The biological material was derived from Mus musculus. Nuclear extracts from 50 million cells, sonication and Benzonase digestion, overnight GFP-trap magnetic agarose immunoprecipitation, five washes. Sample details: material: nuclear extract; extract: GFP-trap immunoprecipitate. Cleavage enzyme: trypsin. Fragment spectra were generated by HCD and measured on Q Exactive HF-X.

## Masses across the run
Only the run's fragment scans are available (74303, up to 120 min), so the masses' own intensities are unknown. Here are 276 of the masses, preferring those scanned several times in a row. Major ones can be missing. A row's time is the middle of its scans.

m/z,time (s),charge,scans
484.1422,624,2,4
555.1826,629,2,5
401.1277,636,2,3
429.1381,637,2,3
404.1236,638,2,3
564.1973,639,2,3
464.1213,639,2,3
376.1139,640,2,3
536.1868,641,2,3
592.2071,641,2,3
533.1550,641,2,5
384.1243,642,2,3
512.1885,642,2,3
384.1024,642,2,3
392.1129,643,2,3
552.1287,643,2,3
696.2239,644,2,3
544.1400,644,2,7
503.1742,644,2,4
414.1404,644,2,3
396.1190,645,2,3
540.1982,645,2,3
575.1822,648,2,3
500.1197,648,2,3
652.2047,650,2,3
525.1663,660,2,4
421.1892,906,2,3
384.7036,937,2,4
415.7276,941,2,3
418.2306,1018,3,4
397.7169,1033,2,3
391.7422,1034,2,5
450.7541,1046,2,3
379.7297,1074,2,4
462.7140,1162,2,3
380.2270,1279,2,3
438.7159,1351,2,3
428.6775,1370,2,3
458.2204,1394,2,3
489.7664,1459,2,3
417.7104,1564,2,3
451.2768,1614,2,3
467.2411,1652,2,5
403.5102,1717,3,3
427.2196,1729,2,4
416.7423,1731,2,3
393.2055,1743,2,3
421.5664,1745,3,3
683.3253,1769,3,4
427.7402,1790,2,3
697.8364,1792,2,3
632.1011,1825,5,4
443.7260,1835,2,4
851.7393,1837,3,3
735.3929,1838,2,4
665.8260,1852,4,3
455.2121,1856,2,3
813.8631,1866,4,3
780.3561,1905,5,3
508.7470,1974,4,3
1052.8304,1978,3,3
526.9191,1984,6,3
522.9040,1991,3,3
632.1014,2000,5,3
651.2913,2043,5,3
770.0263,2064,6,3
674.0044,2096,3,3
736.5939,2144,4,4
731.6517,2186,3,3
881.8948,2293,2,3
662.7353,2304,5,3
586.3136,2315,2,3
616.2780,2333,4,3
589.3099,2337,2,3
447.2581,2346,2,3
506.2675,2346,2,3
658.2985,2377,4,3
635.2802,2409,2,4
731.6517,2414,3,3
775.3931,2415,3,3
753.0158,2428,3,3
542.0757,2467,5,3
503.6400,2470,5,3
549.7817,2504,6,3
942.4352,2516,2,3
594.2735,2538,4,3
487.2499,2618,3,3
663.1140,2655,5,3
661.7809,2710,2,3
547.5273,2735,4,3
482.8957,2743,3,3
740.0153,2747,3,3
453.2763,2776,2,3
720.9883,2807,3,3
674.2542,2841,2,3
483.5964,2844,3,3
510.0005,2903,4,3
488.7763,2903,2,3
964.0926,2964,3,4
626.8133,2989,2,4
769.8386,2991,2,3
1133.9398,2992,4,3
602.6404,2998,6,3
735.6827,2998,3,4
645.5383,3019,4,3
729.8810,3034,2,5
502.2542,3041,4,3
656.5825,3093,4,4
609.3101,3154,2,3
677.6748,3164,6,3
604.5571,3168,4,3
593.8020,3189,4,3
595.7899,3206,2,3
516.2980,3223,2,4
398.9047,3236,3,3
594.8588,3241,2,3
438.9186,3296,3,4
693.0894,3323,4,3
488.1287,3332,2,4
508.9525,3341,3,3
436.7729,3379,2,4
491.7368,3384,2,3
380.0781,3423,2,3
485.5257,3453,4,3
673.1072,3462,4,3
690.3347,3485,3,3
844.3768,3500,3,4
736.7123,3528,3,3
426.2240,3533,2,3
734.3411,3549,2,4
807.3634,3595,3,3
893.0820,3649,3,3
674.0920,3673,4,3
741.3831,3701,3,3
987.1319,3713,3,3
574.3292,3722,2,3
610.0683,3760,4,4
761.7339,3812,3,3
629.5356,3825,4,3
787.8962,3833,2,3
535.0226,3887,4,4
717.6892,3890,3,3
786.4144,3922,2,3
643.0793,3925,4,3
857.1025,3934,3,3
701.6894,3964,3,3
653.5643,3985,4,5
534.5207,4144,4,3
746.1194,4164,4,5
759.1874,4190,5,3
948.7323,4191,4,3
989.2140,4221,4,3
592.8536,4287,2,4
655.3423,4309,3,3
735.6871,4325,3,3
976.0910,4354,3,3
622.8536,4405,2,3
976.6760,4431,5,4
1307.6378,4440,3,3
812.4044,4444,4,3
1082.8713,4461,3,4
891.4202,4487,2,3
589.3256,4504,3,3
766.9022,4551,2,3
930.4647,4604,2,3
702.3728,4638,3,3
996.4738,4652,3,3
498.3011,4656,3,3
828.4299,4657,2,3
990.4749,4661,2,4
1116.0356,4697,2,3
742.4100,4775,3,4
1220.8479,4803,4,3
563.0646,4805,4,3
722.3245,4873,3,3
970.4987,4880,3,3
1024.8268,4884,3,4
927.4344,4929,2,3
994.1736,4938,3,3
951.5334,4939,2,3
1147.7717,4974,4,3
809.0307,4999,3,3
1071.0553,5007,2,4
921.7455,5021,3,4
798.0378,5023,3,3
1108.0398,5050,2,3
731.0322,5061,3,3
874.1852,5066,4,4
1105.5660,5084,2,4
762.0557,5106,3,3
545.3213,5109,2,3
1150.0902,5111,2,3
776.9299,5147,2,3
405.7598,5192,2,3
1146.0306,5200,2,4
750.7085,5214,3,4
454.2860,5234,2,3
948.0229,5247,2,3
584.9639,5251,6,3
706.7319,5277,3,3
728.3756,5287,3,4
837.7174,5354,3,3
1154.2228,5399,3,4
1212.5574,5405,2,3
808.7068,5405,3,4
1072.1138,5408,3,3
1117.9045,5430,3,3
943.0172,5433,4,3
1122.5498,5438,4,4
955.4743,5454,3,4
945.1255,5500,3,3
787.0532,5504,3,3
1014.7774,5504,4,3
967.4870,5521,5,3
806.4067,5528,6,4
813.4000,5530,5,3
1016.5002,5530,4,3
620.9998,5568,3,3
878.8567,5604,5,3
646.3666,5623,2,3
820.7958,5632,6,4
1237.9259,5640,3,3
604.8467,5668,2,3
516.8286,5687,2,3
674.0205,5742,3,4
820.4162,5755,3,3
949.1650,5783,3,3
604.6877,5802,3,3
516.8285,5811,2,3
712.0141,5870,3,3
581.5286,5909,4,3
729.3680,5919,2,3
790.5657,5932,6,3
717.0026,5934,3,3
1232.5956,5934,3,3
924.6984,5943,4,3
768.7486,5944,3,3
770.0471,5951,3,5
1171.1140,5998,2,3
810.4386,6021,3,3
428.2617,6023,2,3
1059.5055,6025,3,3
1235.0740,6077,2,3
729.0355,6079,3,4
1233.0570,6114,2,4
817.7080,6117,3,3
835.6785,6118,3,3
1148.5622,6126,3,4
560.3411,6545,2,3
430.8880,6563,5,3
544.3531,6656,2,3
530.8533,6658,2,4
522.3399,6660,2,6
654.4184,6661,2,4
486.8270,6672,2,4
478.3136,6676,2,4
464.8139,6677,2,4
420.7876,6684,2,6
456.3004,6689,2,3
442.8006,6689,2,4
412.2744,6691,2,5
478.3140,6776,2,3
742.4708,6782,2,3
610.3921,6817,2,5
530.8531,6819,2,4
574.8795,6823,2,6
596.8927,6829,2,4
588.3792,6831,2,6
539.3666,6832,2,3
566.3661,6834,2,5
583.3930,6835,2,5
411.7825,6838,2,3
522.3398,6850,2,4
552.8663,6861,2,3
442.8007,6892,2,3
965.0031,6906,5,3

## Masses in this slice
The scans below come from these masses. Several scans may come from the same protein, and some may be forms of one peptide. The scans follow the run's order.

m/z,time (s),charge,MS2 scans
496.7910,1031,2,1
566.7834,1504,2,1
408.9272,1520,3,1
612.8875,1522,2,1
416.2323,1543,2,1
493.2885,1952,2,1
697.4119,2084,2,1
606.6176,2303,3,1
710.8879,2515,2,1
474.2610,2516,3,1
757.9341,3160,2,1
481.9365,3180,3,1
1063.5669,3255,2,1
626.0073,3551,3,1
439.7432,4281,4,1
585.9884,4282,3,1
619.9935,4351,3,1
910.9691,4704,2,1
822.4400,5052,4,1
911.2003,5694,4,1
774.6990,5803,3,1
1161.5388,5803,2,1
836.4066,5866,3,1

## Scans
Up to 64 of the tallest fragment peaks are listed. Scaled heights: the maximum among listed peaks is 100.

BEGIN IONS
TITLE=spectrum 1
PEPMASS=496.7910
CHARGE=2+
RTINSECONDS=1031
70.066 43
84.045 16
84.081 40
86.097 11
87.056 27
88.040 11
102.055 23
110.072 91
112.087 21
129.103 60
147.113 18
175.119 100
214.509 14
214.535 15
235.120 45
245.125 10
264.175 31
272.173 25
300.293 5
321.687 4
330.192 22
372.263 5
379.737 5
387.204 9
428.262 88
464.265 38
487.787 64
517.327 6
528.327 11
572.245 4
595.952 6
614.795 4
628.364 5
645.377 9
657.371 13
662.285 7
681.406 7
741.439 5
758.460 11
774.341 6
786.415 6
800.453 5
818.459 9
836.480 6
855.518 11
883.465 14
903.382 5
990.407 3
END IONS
Peptide call: HPIQVSRR - confident, 99%
Source protein: ATPase family AAA domain-containing protein 3A (Atad3a, Q925I1)
Ion assignments:
175.119,y1
110.072,imm H
428.262,y7++
487.787,precursor-H2O++
235.120,b2
70.066,imm P
330.192,b3-H2O
112.087,imm R-NH3
84.045,imm Q-NH3
86.097,imm L/I
758.460,y6
855.518,y7
818.459,b7
645.377,y5
681.406,internal-PIQVSR
517.327,y4
628.364,y5-NH3
379.737,y6++
741.439,y6-NH3
800.453,b7-H2O
Looks chimeric with: NSGSREQTDEPEEKQPR (4+), giving y2 272.173, y4 528.327, y5 657.371, y6 786.415, y7 883.465

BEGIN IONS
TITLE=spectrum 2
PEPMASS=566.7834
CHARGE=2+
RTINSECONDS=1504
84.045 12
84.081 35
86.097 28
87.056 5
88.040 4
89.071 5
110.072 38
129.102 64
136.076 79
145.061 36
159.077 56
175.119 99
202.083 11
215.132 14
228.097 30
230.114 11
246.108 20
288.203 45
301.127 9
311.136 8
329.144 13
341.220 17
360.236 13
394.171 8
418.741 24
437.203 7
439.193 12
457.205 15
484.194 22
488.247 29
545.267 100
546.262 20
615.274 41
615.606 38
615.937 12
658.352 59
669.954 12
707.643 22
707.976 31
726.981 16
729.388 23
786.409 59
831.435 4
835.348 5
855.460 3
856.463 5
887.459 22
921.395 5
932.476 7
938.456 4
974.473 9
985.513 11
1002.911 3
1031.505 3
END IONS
Peptide call: TGSTGALGPSER - confident, 99%
Source protein: Protein phosphatase 1 regulatory subunit 12C (Ppp1r12c, Q3UMT1)
Ion assignments:
545.267,y5
175.119,y1
786.409,y8
658.352,y6
159.077,b2
145.061,internal-GS
228.097,b3-H2O
488.247,y4
86.097,imm L/I
729.388,y7
887.459,y9
246.108,b3
457.205,b6-H2O
329.144,b4-H2O
84.045,imm E-H2O
230.114,internal-TGA
1031.505,y11

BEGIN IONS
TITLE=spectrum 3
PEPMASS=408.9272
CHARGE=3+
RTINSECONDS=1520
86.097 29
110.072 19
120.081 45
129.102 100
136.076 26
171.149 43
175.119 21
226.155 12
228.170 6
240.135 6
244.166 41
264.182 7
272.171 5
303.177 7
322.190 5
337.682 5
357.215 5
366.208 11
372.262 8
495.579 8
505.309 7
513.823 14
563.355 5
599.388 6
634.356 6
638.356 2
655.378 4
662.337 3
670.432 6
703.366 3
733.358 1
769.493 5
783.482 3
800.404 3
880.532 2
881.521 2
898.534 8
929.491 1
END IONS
Peptide call: VVKEVANLKPK - confident, 99%
Source protein: Transcription elongation factor SPT5 (Supt5h, O55201)
Ion assignments:
129.102,y1-H2O
171.149,a2
244.166,y2
86.097,imm L/I
513.823,y9++
226.155,y2-H2O
372.262,y3
898.534,y8
505.309,y9-NH3++
599.388,y5
670.432,y6
357.215,internal-VKE
563.355,y10++
769.493,y7
881.521,y8-NH3
880.532,y8-H2O

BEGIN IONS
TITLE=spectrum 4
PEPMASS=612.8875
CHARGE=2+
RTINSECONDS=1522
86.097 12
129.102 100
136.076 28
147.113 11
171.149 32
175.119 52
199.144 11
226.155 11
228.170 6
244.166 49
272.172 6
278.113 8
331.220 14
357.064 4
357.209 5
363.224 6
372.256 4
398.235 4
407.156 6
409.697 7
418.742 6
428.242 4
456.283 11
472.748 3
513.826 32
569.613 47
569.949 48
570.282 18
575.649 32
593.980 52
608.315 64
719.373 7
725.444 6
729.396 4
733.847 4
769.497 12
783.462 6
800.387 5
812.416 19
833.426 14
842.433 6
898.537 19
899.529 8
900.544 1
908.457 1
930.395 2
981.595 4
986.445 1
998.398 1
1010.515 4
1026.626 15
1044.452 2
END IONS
Same neutral mass as scan 3, in a different charge state and at about the same time. Recurring here: that scan's y2, y3, y7, y8 and y9++.
Peptide call: VVKEVANLKPK - confident, 99%
Source protein: Transcription elongation factor SPT5 (Supt5h, O55201)
Ion assignments:
129.102,y1-H2O
244.166,y2
171.149,a2
513.826,y9++
898.537,y8
1026.626,y9
86.097,imm L/I
769.497,y7
226.155,y2-H2O
456.283,b4
199.144,b2
147.113,y1
418.742,b8-NH3++
981.595,b9
372.256,y3

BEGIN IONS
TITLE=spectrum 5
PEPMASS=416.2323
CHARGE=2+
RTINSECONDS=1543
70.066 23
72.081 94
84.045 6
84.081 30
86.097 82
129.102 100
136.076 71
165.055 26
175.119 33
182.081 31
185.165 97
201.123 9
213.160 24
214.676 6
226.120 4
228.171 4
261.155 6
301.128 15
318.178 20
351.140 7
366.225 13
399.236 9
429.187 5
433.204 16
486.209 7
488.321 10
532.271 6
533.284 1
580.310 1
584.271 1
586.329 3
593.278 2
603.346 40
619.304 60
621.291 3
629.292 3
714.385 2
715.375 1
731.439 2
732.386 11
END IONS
Peptide call: VLSVDGNK - confident, 99%
Source protein: Transcription elongation factor SPT5 (Supt5h, O55201)
Ion assignments:
129.102,y1-H2O
185.165,a2
72.081,imm V
86.097,imm L/I
619.304,y6
84.081,imm K-NH3
213.160,b2
318.178,y3
433.204,y4
732.386,y7
201.123,internal-LS
532.271,y5
261.155,y2
714.385,y7-H2O

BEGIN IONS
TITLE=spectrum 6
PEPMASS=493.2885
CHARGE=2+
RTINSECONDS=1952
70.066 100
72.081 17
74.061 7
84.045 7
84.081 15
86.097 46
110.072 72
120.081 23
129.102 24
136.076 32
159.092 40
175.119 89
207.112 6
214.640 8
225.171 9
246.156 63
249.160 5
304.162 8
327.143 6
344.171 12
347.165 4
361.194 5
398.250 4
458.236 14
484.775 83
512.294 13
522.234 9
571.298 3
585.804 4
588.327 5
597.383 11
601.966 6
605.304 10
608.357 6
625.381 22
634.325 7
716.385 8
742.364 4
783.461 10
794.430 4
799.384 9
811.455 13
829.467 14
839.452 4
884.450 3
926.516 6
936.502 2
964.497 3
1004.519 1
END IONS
Peptide call: RLQNLWR - confident, 99%
Source protein: Transcription elongation factor SPT5 (Supt5h, O55201)
Ion assignments:
175.119,y1
484.775,precursor-NH3++
86.097,imm L/I
159.092,imm W
625.381,b5
829.467,y6
512.294,b4
811.455,b6
344.171,y2-NH3
597.383,a5
783.461,a6
716.385,y5
84.045,imm Q-NH3
608.357,b5-NH3
588.327,y4
361.194,y2
398.250,b3
794.430,b6-NH3
571.298,y4-NH3
Looks chimeric with: APGPRPLSAGMHGHFPDAR (4+), giving y2 246.156, y4 458.236, y5 605.304, y6 742.364, y7 799.384

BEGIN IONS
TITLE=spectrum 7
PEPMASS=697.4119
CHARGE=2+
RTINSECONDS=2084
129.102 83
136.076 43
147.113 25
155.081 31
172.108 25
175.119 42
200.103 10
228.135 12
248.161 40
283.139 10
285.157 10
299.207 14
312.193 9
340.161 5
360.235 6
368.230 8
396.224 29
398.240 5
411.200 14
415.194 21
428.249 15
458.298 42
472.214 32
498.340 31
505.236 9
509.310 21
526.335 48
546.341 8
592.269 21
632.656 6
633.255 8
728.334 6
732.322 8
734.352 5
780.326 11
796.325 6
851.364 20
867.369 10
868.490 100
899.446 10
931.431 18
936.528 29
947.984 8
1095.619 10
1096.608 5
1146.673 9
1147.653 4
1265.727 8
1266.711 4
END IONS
Peptide call: KGINIPANQPITK - confident, 99%
Source protein: Serine-protein kinase ATM (Atm, Q62388)
Ion assignments:
868.490,y8
129.102,y1-H2O
526.335,b5
458.298,y4
248.161,y2
498.340,a5
936.528,b9
396.224,b4-NH3
147.113,y1
509.310,b5-NH3
411.200,internal-PANQ
299.207,b3
228.135,internal-IN
285.157,internal-GIN
1095.619,y10
283.139,internal-PAN
312.193,internal-PIT
1146.673,b11
1265.727,y12
398.240,internal-GINI
340.161,internal-NQP

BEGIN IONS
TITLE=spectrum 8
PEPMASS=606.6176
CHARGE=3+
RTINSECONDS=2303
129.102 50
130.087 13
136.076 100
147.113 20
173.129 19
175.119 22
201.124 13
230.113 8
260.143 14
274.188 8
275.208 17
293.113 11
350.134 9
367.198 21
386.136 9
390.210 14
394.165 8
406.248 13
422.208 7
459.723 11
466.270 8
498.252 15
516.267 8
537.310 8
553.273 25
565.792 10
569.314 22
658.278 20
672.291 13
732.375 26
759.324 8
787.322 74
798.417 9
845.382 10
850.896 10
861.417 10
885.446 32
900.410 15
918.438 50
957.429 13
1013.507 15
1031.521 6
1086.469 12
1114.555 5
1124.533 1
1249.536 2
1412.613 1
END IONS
Peptide call: DQREEELGEYYMKK - confident, 99%
Source protein: Transcription elongation factor SPT5 (Supt5h, O55201)
Ion assignments:
136.076,imm Y
787.322,b6
129.102,y1-H2O
918.438,y7
732.375,y5
569.314,y4
658.278,b5
147.113,y1
275.208,y2
1013.507,y8-H2O
900.410,b7
260.143,internal-MK
130.087,y1-NH3
957.429,b8
406.248,y3
1086.469,b9
293.113,internal-EY
459.723,y7++
861.417,y6
350.134,internal-GEY
759.324,a6
394.165,b6++
516.267,y8++
422.208,y6-H2O++
1031.521,y8
1249.536,b10
Looks chimeric with: VTQSNFAVGYK (2+), giving b2 201.124, y3 367.198, y4 466.270, y7 798.417, y8 885.446, y10 1114.555

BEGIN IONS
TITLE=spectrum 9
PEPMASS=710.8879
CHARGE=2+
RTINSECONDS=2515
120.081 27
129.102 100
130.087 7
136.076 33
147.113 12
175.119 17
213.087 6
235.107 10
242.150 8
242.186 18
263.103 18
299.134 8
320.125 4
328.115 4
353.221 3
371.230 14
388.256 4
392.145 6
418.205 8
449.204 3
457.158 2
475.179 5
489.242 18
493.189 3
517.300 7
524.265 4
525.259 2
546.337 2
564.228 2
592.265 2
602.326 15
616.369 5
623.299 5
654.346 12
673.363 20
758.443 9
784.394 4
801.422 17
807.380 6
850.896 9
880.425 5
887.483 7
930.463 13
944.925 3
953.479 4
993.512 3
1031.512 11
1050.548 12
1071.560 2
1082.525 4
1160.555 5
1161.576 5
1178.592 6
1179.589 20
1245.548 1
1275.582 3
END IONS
Peptide call: LKEYEAAVEQLK - confident, 99%
Source protein: ATPase family AAA domain-containing protein 3A (Atad3a, Q925I1)
Ion assignments:
129.102,y1-H2O
136.076,imm Y
1179.589,y10
242.186,b2
371.230,b3
147.113,y1
654.346,y11++
1050.548,y9
758.443,y7
242.150,internal-AAV
887.483,y8
517.300,y4
130.087,y1-NH3
1161.576,b10
616.369,y5
388.256,y3
353.221,b3-H2O
Looks chimeric with: FDETEQALANER (2+), giving y1 175.119, b2 263.103, b3 392.145, y3 418.205, y4 489.242, y5 602.326, y6 673.363, y7 801.422, y8 930.463, y9 1031.512, y10 1160.555, y11 1275.582

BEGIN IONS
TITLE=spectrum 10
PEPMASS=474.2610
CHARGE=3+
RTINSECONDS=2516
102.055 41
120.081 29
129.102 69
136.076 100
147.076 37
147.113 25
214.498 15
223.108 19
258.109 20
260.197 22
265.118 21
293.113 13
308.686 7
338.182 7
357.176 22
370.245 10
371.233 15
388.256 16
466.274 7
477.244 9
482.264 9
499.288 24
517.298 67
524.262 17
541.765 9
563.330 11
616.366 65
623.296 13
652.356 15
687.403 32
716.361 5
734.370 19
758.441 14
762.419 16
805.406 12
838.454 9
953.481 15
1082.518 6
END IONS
Same neutral mass as scan 9, in a different charge state and at about the same time. The peaks in common include scan 9's y1, y3, y4, y5 and y7.
Peptide call: LKEYEAAVEQLK - confident, 99%
Source protein: ATPase family AAA domain-containing protein 3A (Atad3a, Q925I1)
Ion assignments:
136.076,imm Y
129.102,y1-H2O
517.298,y4
616.366,y5
102.055,imm E
687.403,y6
147.113,y1
499.288,y4-H2O
260.197,y2
357.176,internal-VEQ
265.118,internal-EY-CO
258.109,internal-EQ
734.370,b6
388.256,y3
758.441,y7
293.113,internal-EY
805.406,b7
370.245,y3-H2O
308.686,y5++
716.361,b6-H2O

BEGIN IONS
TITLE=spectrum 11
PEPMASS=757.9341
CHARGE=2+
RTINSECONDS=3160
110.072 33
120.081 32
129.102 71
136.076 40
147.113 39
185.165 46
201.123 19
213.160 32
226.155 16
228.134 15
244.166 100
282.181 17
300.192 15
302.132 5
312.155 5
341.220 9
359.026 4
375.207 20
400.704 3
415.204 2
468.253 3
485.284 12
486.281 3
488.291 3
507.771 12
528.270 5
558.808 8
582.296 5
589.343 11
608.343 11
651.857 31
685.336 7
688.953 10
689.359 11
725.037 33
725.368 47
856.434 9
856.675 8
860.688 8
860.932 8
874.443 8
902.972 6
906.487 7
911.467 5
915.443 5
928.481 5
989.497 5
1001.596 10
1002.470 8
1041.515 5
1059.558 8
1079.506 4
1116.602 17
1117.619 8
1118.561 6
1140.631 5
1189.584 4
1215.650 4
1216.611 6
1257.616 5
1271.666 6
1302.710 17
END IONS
Relative to scan 5, the neutral mass is about 683.40 Da heavier. Recurring here: that scan's b2. Shifted by that mass: scan 5's y4 to 1116.602 (y10 here), y6 to 1302.710 (y12 here).
Peptide call: VLSVDGNKITIMPK - confident, 99%
Source protein: Transcription elongation factor SPT5 (Supt5h, O55201)
Ion assignments:
244.166,y2
129.102,y1-H2O
185.165,a2
147.113,y1
213.160,b2
651.857,y12++
375.207,y3
201.123,internal-LS
1302.710,y12
1116.602,y10
282.181,b3-H2O
226.155,y2-H2O
300.192,b3
608.343,y11++
589.343,y5
558.808,y10++
302.132,internal-SVD
488.291,y4

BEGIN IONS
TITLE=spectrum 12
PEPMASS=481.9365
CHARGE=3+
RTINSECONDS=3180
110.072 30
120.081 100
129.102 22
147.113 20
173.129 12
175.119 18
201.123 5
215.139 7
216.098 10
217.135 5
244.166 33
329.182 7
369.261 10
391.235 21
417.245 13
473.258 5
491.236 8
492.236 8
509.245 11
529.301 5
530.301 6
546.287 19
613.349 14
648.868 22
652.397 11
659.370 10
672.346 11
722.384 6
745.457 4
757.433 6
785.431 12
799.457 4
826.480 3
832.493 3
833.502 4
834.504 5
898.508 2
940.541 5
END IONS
Peptide call: FAERPALLELER - confident, 99%
Source protein: Protein phosphatase 1 regulatory subunit 12C (Ppp1r12c, Q3UMT1)
Ion assignments:
120.081,imm F
648.868,y11++
546.287,y4
175.119,y1
613.349,y10++
417.245,y3
785.431,b7
672.346,b6
659.370,y5
757.433,a7
940.541,y8
898.508,b8

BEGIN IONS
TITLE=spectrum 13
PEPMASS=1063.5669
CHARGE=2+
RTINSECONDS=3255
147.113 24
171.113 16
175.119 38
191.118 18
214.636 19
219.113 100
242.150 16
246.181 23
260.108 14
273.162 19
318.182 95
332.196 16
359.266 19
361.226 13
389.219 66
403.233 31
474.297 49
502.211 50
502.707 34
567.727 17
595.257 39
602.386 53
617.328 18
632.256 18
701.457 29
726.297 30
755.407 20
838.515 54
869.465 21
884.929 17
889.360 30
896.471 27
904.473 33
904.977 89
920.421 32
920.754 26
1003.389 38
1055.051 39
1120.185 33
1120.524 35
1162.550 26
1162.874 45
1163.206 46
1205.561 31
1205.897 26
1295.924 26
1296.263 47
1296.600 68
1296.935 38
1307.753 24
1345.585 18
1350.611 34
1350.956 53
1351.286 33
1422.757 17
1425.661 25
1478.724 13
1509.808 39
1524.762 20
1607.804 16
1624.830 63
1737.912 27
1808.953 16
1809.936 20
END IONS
Peptide call: FAVALDSDQNNIHVKDIVK - confident, 99%
Source protein: Transcription elongation factor SPT5 (Supt5h, O55201)
Ion assignments:
219.113,b2
318.182,b3
904.977,y16++
389.219,b4
1624.830,y14
838.515,y7
602.386,y5
474.297,y4
1055.051,precursor-NH3++
1509.808,y13
701.457,y6
1737.912,y15
896.471,y16-NH3++
1425.661,b13
1307.753,y11
147.113,y1
246.181,y2
869.465,y15++
1524.762,b14
755.407,y13++
359.266,y3
191.118,a2
617.328,b6
1422.757,y12
1808.953,y16
242.150,internal-AVA
1607.804,y14-NH3
171.113,internal-AV
361.226,a4

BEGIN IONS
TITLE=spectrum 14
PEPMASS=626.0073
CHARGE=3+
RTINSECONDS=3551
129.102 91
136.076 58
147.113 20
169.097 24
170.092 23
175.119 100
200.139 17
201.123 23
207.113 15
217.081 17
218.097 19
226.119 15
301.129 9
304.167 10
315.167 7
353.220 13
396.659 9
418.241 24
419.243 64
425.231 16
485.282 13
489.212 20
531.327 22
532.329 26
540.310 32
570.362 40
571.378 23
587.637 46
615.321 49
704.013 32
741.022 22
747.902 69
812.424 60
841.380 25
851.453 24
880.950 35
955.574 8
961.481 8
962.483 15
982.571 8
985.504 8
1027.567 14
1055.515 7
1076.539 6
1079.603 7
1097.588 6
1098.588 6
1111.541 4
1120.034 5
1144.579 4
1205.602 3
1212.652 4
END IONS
Peptide call: FAERPALLELERFER - fairly confident, 90%
Source protein: Protein phosphatase 1 regulatory subunit 12C (Ppp1r12c, Q3UMT1)
Ion assignments:
175.119,y1
851.453,b14++
425.231,y6++
226.119,y3++
1027.567,b9
304.167,y2
961.481,y7-NH3

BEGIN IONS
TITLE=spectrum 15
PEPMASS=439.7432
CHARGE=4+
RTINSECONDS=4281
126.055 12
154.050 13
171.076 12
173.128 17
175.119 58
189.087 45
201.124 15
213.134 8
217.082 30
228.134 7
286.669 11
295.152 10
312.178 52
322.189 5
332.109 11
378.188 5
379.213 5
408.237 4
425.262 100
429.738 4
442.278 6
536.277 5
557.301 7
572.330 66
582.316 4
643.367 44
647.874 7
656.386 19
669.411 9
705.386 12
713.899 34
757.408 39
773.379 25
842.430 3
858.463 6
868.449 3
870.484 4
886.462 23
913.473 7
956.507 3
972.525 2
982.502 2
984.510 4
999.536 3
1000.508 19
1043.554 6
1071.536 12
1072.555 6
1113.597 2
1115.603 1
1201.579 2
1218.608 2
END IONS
Peptide call: ISEDLRATLNAFLHR - confident, 99%
Source protein: ATPase family AAA domain-containing protein 3A (Atad3a, Q925I1)
Ion assignments:
425.262,y3
572.330,y4
175.119,y1
312.178,y2
189.087,internal-SE-CO
643.367,y5
757.408,y6
713.899,y12++
217.082,internal-SE
886.462,b8
656.386,y11++
173.128,a2
201.124,b2
705.386,y12-NH3++
332.109,internal-SED
286.669,y4++
295.152,y2-NH3
213.134,y3++
557.301,b10++
647.874,y11-NH3++
228.134,internal-LN
442.278,internal-LRAT
858.463,a8
379.213,y6++
322.189,y5++
408.237,y3-NH3
868.449,b8-H2O
999.536,b9
1113.597,b10

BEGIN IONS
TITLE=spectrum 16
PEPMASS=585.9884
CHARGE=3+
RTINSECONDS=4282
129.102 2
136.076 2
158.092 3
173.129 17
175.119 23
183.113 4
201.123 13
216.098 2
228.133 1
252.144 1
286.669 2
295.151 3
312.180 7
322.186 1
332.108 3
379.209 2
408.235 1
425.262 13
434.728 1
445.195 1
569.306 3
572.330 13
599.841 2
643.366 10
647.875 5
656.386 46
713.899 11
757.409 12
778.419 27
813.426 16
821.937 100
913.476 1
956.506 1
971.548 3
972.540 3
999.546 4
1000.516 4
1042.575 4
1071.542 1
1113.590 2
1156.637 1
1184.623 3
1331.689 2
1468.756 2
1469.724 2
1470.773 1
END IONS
The same neutral mass as scan 15, in a different charge state and at about the same time. Recurring here: scan 15's y4, y4++, y5, y5++, y6, y6++, y11++ and y12++.
Peptide call: ISEDLRATLNAFLHR - confident, 99%
Source protein: ATPase family AAA domain-containing protein 3A (Atad3a, Q925I1)
Ion assignments:
821.937,y14++
656.386,y11++
778.419,y13++
175.119,y1
173.129,a2
813.426,y14-NH3++
572.330,y4
201.123,b2
425.262,y3
757.409,y6
713.899,y12++
643.366,y5
312.180,y2
647.875,y11-NH3++
999.546,b9
183.113,b2-H2O
1042.575,y9
332.108,internal-SED
971.548,y8
158.092,y1-NH3
295.151,y2-NH3
1184.623,b11
599.841,y10++
1113.590,b10
286.669,y4++
1331.689,b12
379.209,y6++
434.728,b8-H2O++
322.186,y5++
228.133,internal-LN
1156.637,a11
408.235,y3-NH3
445.195,b4

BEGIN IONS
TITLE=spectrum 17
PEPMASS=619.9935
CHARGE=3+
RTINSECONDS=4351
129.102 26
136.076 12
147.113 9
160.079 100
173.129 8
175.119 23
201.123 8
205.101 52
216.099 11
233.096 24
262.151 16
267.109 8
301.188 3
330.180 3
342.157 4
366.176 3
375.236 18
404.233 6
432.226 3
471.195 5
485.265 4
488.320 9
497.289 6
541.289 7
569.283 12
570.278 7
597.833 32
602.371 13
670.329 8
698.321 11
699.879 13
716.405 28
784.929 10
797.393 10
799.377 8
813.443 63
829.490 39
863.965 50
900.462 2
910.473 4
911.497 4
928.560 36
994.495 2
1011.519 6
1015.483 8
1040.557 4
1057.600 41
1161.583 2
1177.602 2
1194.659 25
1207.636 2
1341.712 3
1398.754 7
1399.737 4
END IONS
Peptide call: MTGGLGFHEVLNNLISR - confident, 99%
Source protein: Serine-protein kinase ATM (Atm, Q62388)
Ion assignments:
813.443,y15++
205.101,a2
863.965,y16++
1057.600,y9
829.490,y7
928.560,y8
597.833,y10++
716.405,y6
1194.659,y10
233.096,b2
175.119,y1
375.236,y3
262.151,y2
699.879,y12++
216.099,internal-TGG
784.929,y14++
488.320,y4
201.123,internal-IS
267.109,internal-HE
173.129,internal-IS-CO
1398.754,y12
342.157,internal-GFH
366.176,internal-HEV

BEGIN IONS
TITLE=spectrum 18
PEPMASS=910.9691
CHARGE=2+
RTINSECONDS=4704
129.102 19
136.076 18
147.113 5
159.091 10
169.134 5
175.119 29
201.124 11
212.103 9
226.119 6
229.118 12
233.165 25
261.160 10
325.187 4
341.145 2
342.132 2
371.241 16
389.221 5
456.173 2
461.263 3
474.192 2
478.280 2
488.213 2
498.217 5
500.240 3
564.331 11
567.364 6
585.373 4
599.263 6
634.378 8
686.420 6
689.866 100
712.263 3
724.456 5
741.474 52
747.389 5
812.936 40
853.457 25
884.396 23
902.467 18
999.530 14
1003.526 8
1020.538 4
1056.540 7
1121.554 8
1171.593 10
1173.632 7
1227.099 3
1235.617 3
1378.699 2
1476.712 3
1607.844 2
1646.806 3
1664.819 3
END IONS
Peptide call: DIVDGMGITGVEGVFRR - confident, 99%
Source protein: Serine-protein kinase ATM (Atm, Q62388)
Ion assignments:
689.866,y13++
175.119,y1
853.457,y16++
902.467,precursor-NH3++
229.118,b2
201.124,a2
634.378,y5
1003.526,y9-NH3
1173.632,y11-NH3
747.389,y14++
1646.806,b16
500.240,b5
1476.712,y14-NH3
461.263,y3-NH3
478.280,y3
1378.699,y13

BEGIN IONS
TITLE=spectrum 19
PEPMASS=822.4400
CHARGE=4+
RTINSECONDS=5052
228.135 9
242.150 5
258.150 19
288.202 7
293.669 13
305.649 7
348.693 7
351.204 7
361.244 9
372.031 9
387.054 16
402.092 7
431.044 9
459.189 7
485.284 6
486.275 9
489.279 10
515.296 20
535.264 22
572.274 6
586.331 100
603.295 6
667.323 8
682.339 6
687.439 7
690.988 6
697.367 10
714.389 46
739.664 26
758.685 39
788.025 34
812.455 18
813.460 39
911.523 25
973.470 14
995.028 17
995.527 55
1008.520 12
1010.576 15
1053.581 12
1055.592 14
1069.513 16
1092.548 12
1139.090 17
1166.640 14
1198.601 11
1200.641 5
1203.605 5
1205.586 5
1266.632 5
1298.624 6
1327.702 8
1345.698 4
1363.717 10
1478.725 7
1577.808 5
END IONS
Peptide call: LKNLEDVVVPTMEIKVDPTGEYENLVTIK - fairly confident, 90%
Source protein: Serine-protein kinase ATM (Atm, Q62388)
Ion assignments:
911.523,b8
812.455,b7
1139.090,y20++
1010.576,b9
1363.717,y12
361.244,y3
1478.725,y13
687.439,y6
1577.808,y14
1345.698,y12-H2O

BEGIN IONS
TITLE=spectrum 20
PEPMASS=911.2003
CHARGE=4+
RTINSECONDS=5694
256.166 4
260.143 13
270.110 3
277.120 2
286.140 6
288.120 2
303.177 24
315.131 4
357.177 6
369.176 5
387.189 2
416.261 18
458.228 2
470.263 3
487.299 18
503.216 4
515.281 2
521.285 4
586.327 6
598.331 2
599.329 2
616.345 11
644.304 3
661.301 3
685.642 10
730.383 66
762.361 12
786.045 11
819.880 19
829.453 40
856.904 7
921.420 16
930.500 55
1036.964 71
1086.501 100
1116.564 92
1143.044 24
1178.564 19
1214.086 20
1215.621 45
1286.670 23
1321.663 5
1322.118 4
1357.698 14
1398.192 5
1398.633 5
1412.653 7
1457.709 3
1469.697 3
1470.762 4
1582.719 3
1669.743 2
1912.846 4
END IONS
Peptide call: MKPEFESAAEVLHGDAESSGVLAAVDATVNEALAGR - confident, 99%
Source protein: Protein disulfide-isomerase A5 (Pdia5, Q921X9)
Ion assignments:
1086.501,b21++
1116.564,y11
1036.964,b20++
730.383,y7
930.500,y9
1215.621,y12
829.453,y8
303.177,y3
1143.044,b22++
1286.670,y13
1214.086,b24++
1178.564,b23++
416.261,y4
487.299,y5
921.420,b17++
1357.698,y14
260.143,b2
762.361,b6
786.045,b23+++
616.345,y6
856.904,b16++
286.140,internal-AVD
357.177,y7-NH3++
1398.633,b28-NH3++
256.166,internal-LAA
503.216,internal-PEFE
315.131,internal-NEA
470.263,y5-NH3
270.110,internal-ESA-H2O
1469.697,b13
288.120,internal-ESA
387.189,internal-VDAT
598.331,y6-H2O
277.120,internal-EF

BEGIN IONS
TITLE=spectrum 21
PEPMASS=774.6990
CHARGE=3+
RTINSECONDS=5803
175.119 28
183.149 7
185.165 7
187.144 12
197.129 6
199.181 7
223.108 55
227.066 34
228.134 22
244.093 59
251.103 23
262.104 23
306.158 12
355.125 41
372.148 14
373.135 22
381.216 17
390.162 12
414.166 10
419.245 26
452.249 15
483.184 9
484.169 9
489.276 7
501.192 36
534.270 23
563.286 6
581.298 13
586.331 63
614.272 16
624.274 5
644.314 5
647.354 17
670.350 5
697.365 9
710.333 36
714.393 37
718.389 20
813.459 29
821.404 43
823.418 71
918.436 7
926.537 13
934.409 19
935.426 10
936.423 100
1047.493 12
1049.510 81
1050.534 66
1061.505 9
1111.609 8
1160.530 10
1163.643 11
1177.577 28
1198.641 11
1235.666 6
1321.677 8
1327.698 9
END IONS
Peptide call: SYYEANDSASAINIIEEAFSK - confident, 99%
Source protein: General transcription factor IIIC, polypeptide 3 (Gtf3c3, Q3TMP1)
Ion assignments:
823.418,y7
1050.534,y9
223.108,a2
710.333,y6
251.103,b2
381.216,y3
452.249,y4
581.298,y5
1163.643,y10
414.166,b3
1321.677,y12
563.286,y5-H2O

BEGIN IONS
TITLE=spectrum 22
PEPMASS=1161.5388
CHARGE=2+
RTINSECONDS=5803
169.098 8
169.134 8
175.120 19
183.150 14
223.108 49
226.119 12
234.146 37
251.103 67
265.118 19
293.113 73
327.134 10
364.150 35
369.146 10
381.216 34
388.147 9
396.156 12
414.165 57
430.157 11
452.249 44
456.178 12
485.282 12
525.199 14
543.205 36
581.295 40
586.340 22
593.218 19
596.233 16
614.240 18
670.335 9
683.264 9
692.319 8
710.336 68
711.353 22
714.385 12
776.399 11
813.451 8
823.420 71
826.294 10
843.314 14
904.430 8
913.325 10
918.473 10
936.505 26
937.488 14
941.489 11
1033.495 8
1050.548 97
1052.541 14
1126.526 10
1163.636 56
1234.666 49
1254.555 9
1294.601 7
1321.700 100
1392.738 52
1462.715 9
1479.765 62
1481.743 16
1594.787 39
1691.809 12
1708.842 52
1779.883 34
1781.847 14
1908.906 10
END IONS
Same neutral mass as scan 21, at another charge and at about the same time. Shared peaks include that scan's y3, y4, y5, y6, y7, y9, y10 and y12.
Peptide call: SYYEANDSASAINIIEEAFSK - confident, 99%
Source protein: General transcription factor IIIC, polypeptide 3 (Gtf3c3, Q3TMP1)
Ion assignments:
1321.700,y12
1050.548,y9
293.113,internal-YE
823.420,y7
710.336,y6
251.103,b2
1479.765,y14
414.165,b3
1163.636,y10
1392.738,y13
1708.842,y16
223.108,a2
1234.666,y11
452.249,y4
581.295,y5
1594.787,y15
234.146,y2
543.205,b4
364.150,internal-YEA
1779.883,y17
381.216,y3
936.505,y8
265.118,internal-YE-CO
614.240,b5
596.233,b5-H2O
525.199,b4-H2O
843.314,b7
1691.809,y16-NH3
456.178,internal-YYE
396.156,b3-H2O
430.157,internal-EAND
327.134,internal-YY
1908.906,y18
913.325,b8-NH3
826.294,b7-NH3
388.147,internal-ANDS
692.319,y6-H2O

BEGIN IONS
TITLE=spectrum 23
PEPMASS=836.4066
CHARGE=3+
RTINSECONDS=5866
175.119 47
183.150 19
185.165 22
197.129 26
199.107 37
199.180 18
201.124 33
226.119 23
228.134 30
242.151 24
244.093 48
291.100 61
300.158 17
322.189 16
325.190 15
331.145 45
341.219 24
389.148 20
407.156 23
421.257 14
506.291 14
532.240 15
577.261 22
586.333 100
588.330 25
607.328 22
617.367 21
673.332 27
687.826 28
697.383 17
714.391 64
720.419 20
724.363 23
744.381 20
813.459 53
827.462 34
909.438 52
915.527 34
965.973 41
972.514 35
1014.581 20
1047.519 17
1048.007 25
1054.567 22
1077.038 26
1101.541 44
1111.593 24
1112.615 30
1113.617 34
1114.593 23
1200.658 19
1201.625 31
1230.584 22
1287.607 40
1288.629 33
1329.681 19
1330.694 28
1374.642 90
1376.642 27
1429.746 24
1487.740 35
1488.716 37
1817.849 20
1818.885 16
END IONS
Peptide call: AVENYINCLLSGEEHDLWVFR - confident, 99%
Source protein: Serine-protein kinase ATM (Atm, Q62388)
Ion assignments:
1374.642,y11
909.438,y15++
175.119,y1
331.145,internal-INC
1101.541,y8
965.973,y16++
1287.607,y10
972.514,y7
1487.740,y12
687.826,y11++
673.332,b6-NH3
407.156,internal-ENY
1230.584,y9
607.328,y4
577.261,b5
389.148,internal-ENY-H2O
720.419,y5
744.381,y12++
1817.849,y15
1047.519,y17++
300.158,b3
322.189,y2
421.257,y3

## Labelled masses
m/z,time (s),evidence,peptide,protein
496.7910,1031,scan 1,HPIQVSRR,Atad3a
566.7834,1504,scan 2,TGSTGALGPSER,Ppp1r12c
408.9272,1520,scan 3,VVKEVANLKPK,Supt5h
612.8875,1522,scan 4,VVKEVANLKPK,Supt5h
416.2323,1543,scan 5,VLSVDGNK,Supt5h
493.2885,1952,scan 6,RLQNLWR,Supt5h
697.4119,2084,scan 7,KGINIPANQPITK,Atm
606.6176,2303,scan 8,DQREEELGEYYMKK,Supt5h
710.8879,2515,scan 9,LKEYEAAVEQLK,Atad3a
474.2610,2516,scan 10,LKEYEAAVEQLK,Atad3a
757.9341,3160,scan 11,VLSVDGNKITIMPK,Supt5h
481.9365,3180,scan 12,FAERPALLELER,Ppp1r12c
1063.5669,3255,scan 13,FAVALDSDQNNIHVKDIVK,Supt5h
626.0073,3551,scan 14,FAERPALLELERFER,Ppp1r12c
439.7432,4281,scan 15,ISEDLRATLNAFLHR,Atad3a
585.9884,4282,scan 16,ISEDLRATLNAFLHR,Atad3a
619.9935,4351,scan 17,MTGGLGFHEVLNNLISR,Atm
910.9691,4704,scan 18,DIVDGMGITGVEGVFRR,Atm
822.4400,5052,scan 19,LKNLEDVVVPTMEIKVDPTGEYENLVTIK,Atm
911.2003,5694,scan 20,MKPEFESAAEVLHGDAESSGVLAAVDATVNEALAGR,Pdia5
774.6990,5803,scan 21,SYYEANDSASAINIIEEAFSK,Gtf3c3
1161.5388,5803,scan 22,SYYEANDSASAINIIEEAFSK,Gtf3c3
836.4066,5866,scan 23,AVENYINCLLSGEEHDLWVFR,Atm

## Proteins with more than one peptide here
- Scans 1, 9, 10, 15 and 16: 3 peptides of ATPase family AAA domain-containing protein 3A (Atad3a, Q925I1). These scans cover residues 92-103, 298-305 and 424-438 of its 591 residues.
- Scans 2, 12 and 14: 3 peptides of Protein phosphatase 1 regulatory subunit 12C (Ppp1r12c, Q3UMT1). These scans cover residues 429-440 and 725-739 of its 782 residues.
- Scans 3, 4, 5, 6, 8, 11 and 13: 6 peptides of Transcription elongation factor SPT5 (Supt5h, O55201). These scans cover residues 122-142, 264-274, 438-451 and 581-599 of its 1082 residues.
- Scans 7, 17, 18, 19 and 23: 5 peptides of Serine-protein kinase ATM (Atm, Q62388). These scans cover residues 2476-2496, 2541-2557, 2653-2694 and 2923-2939 of its 3066 residues.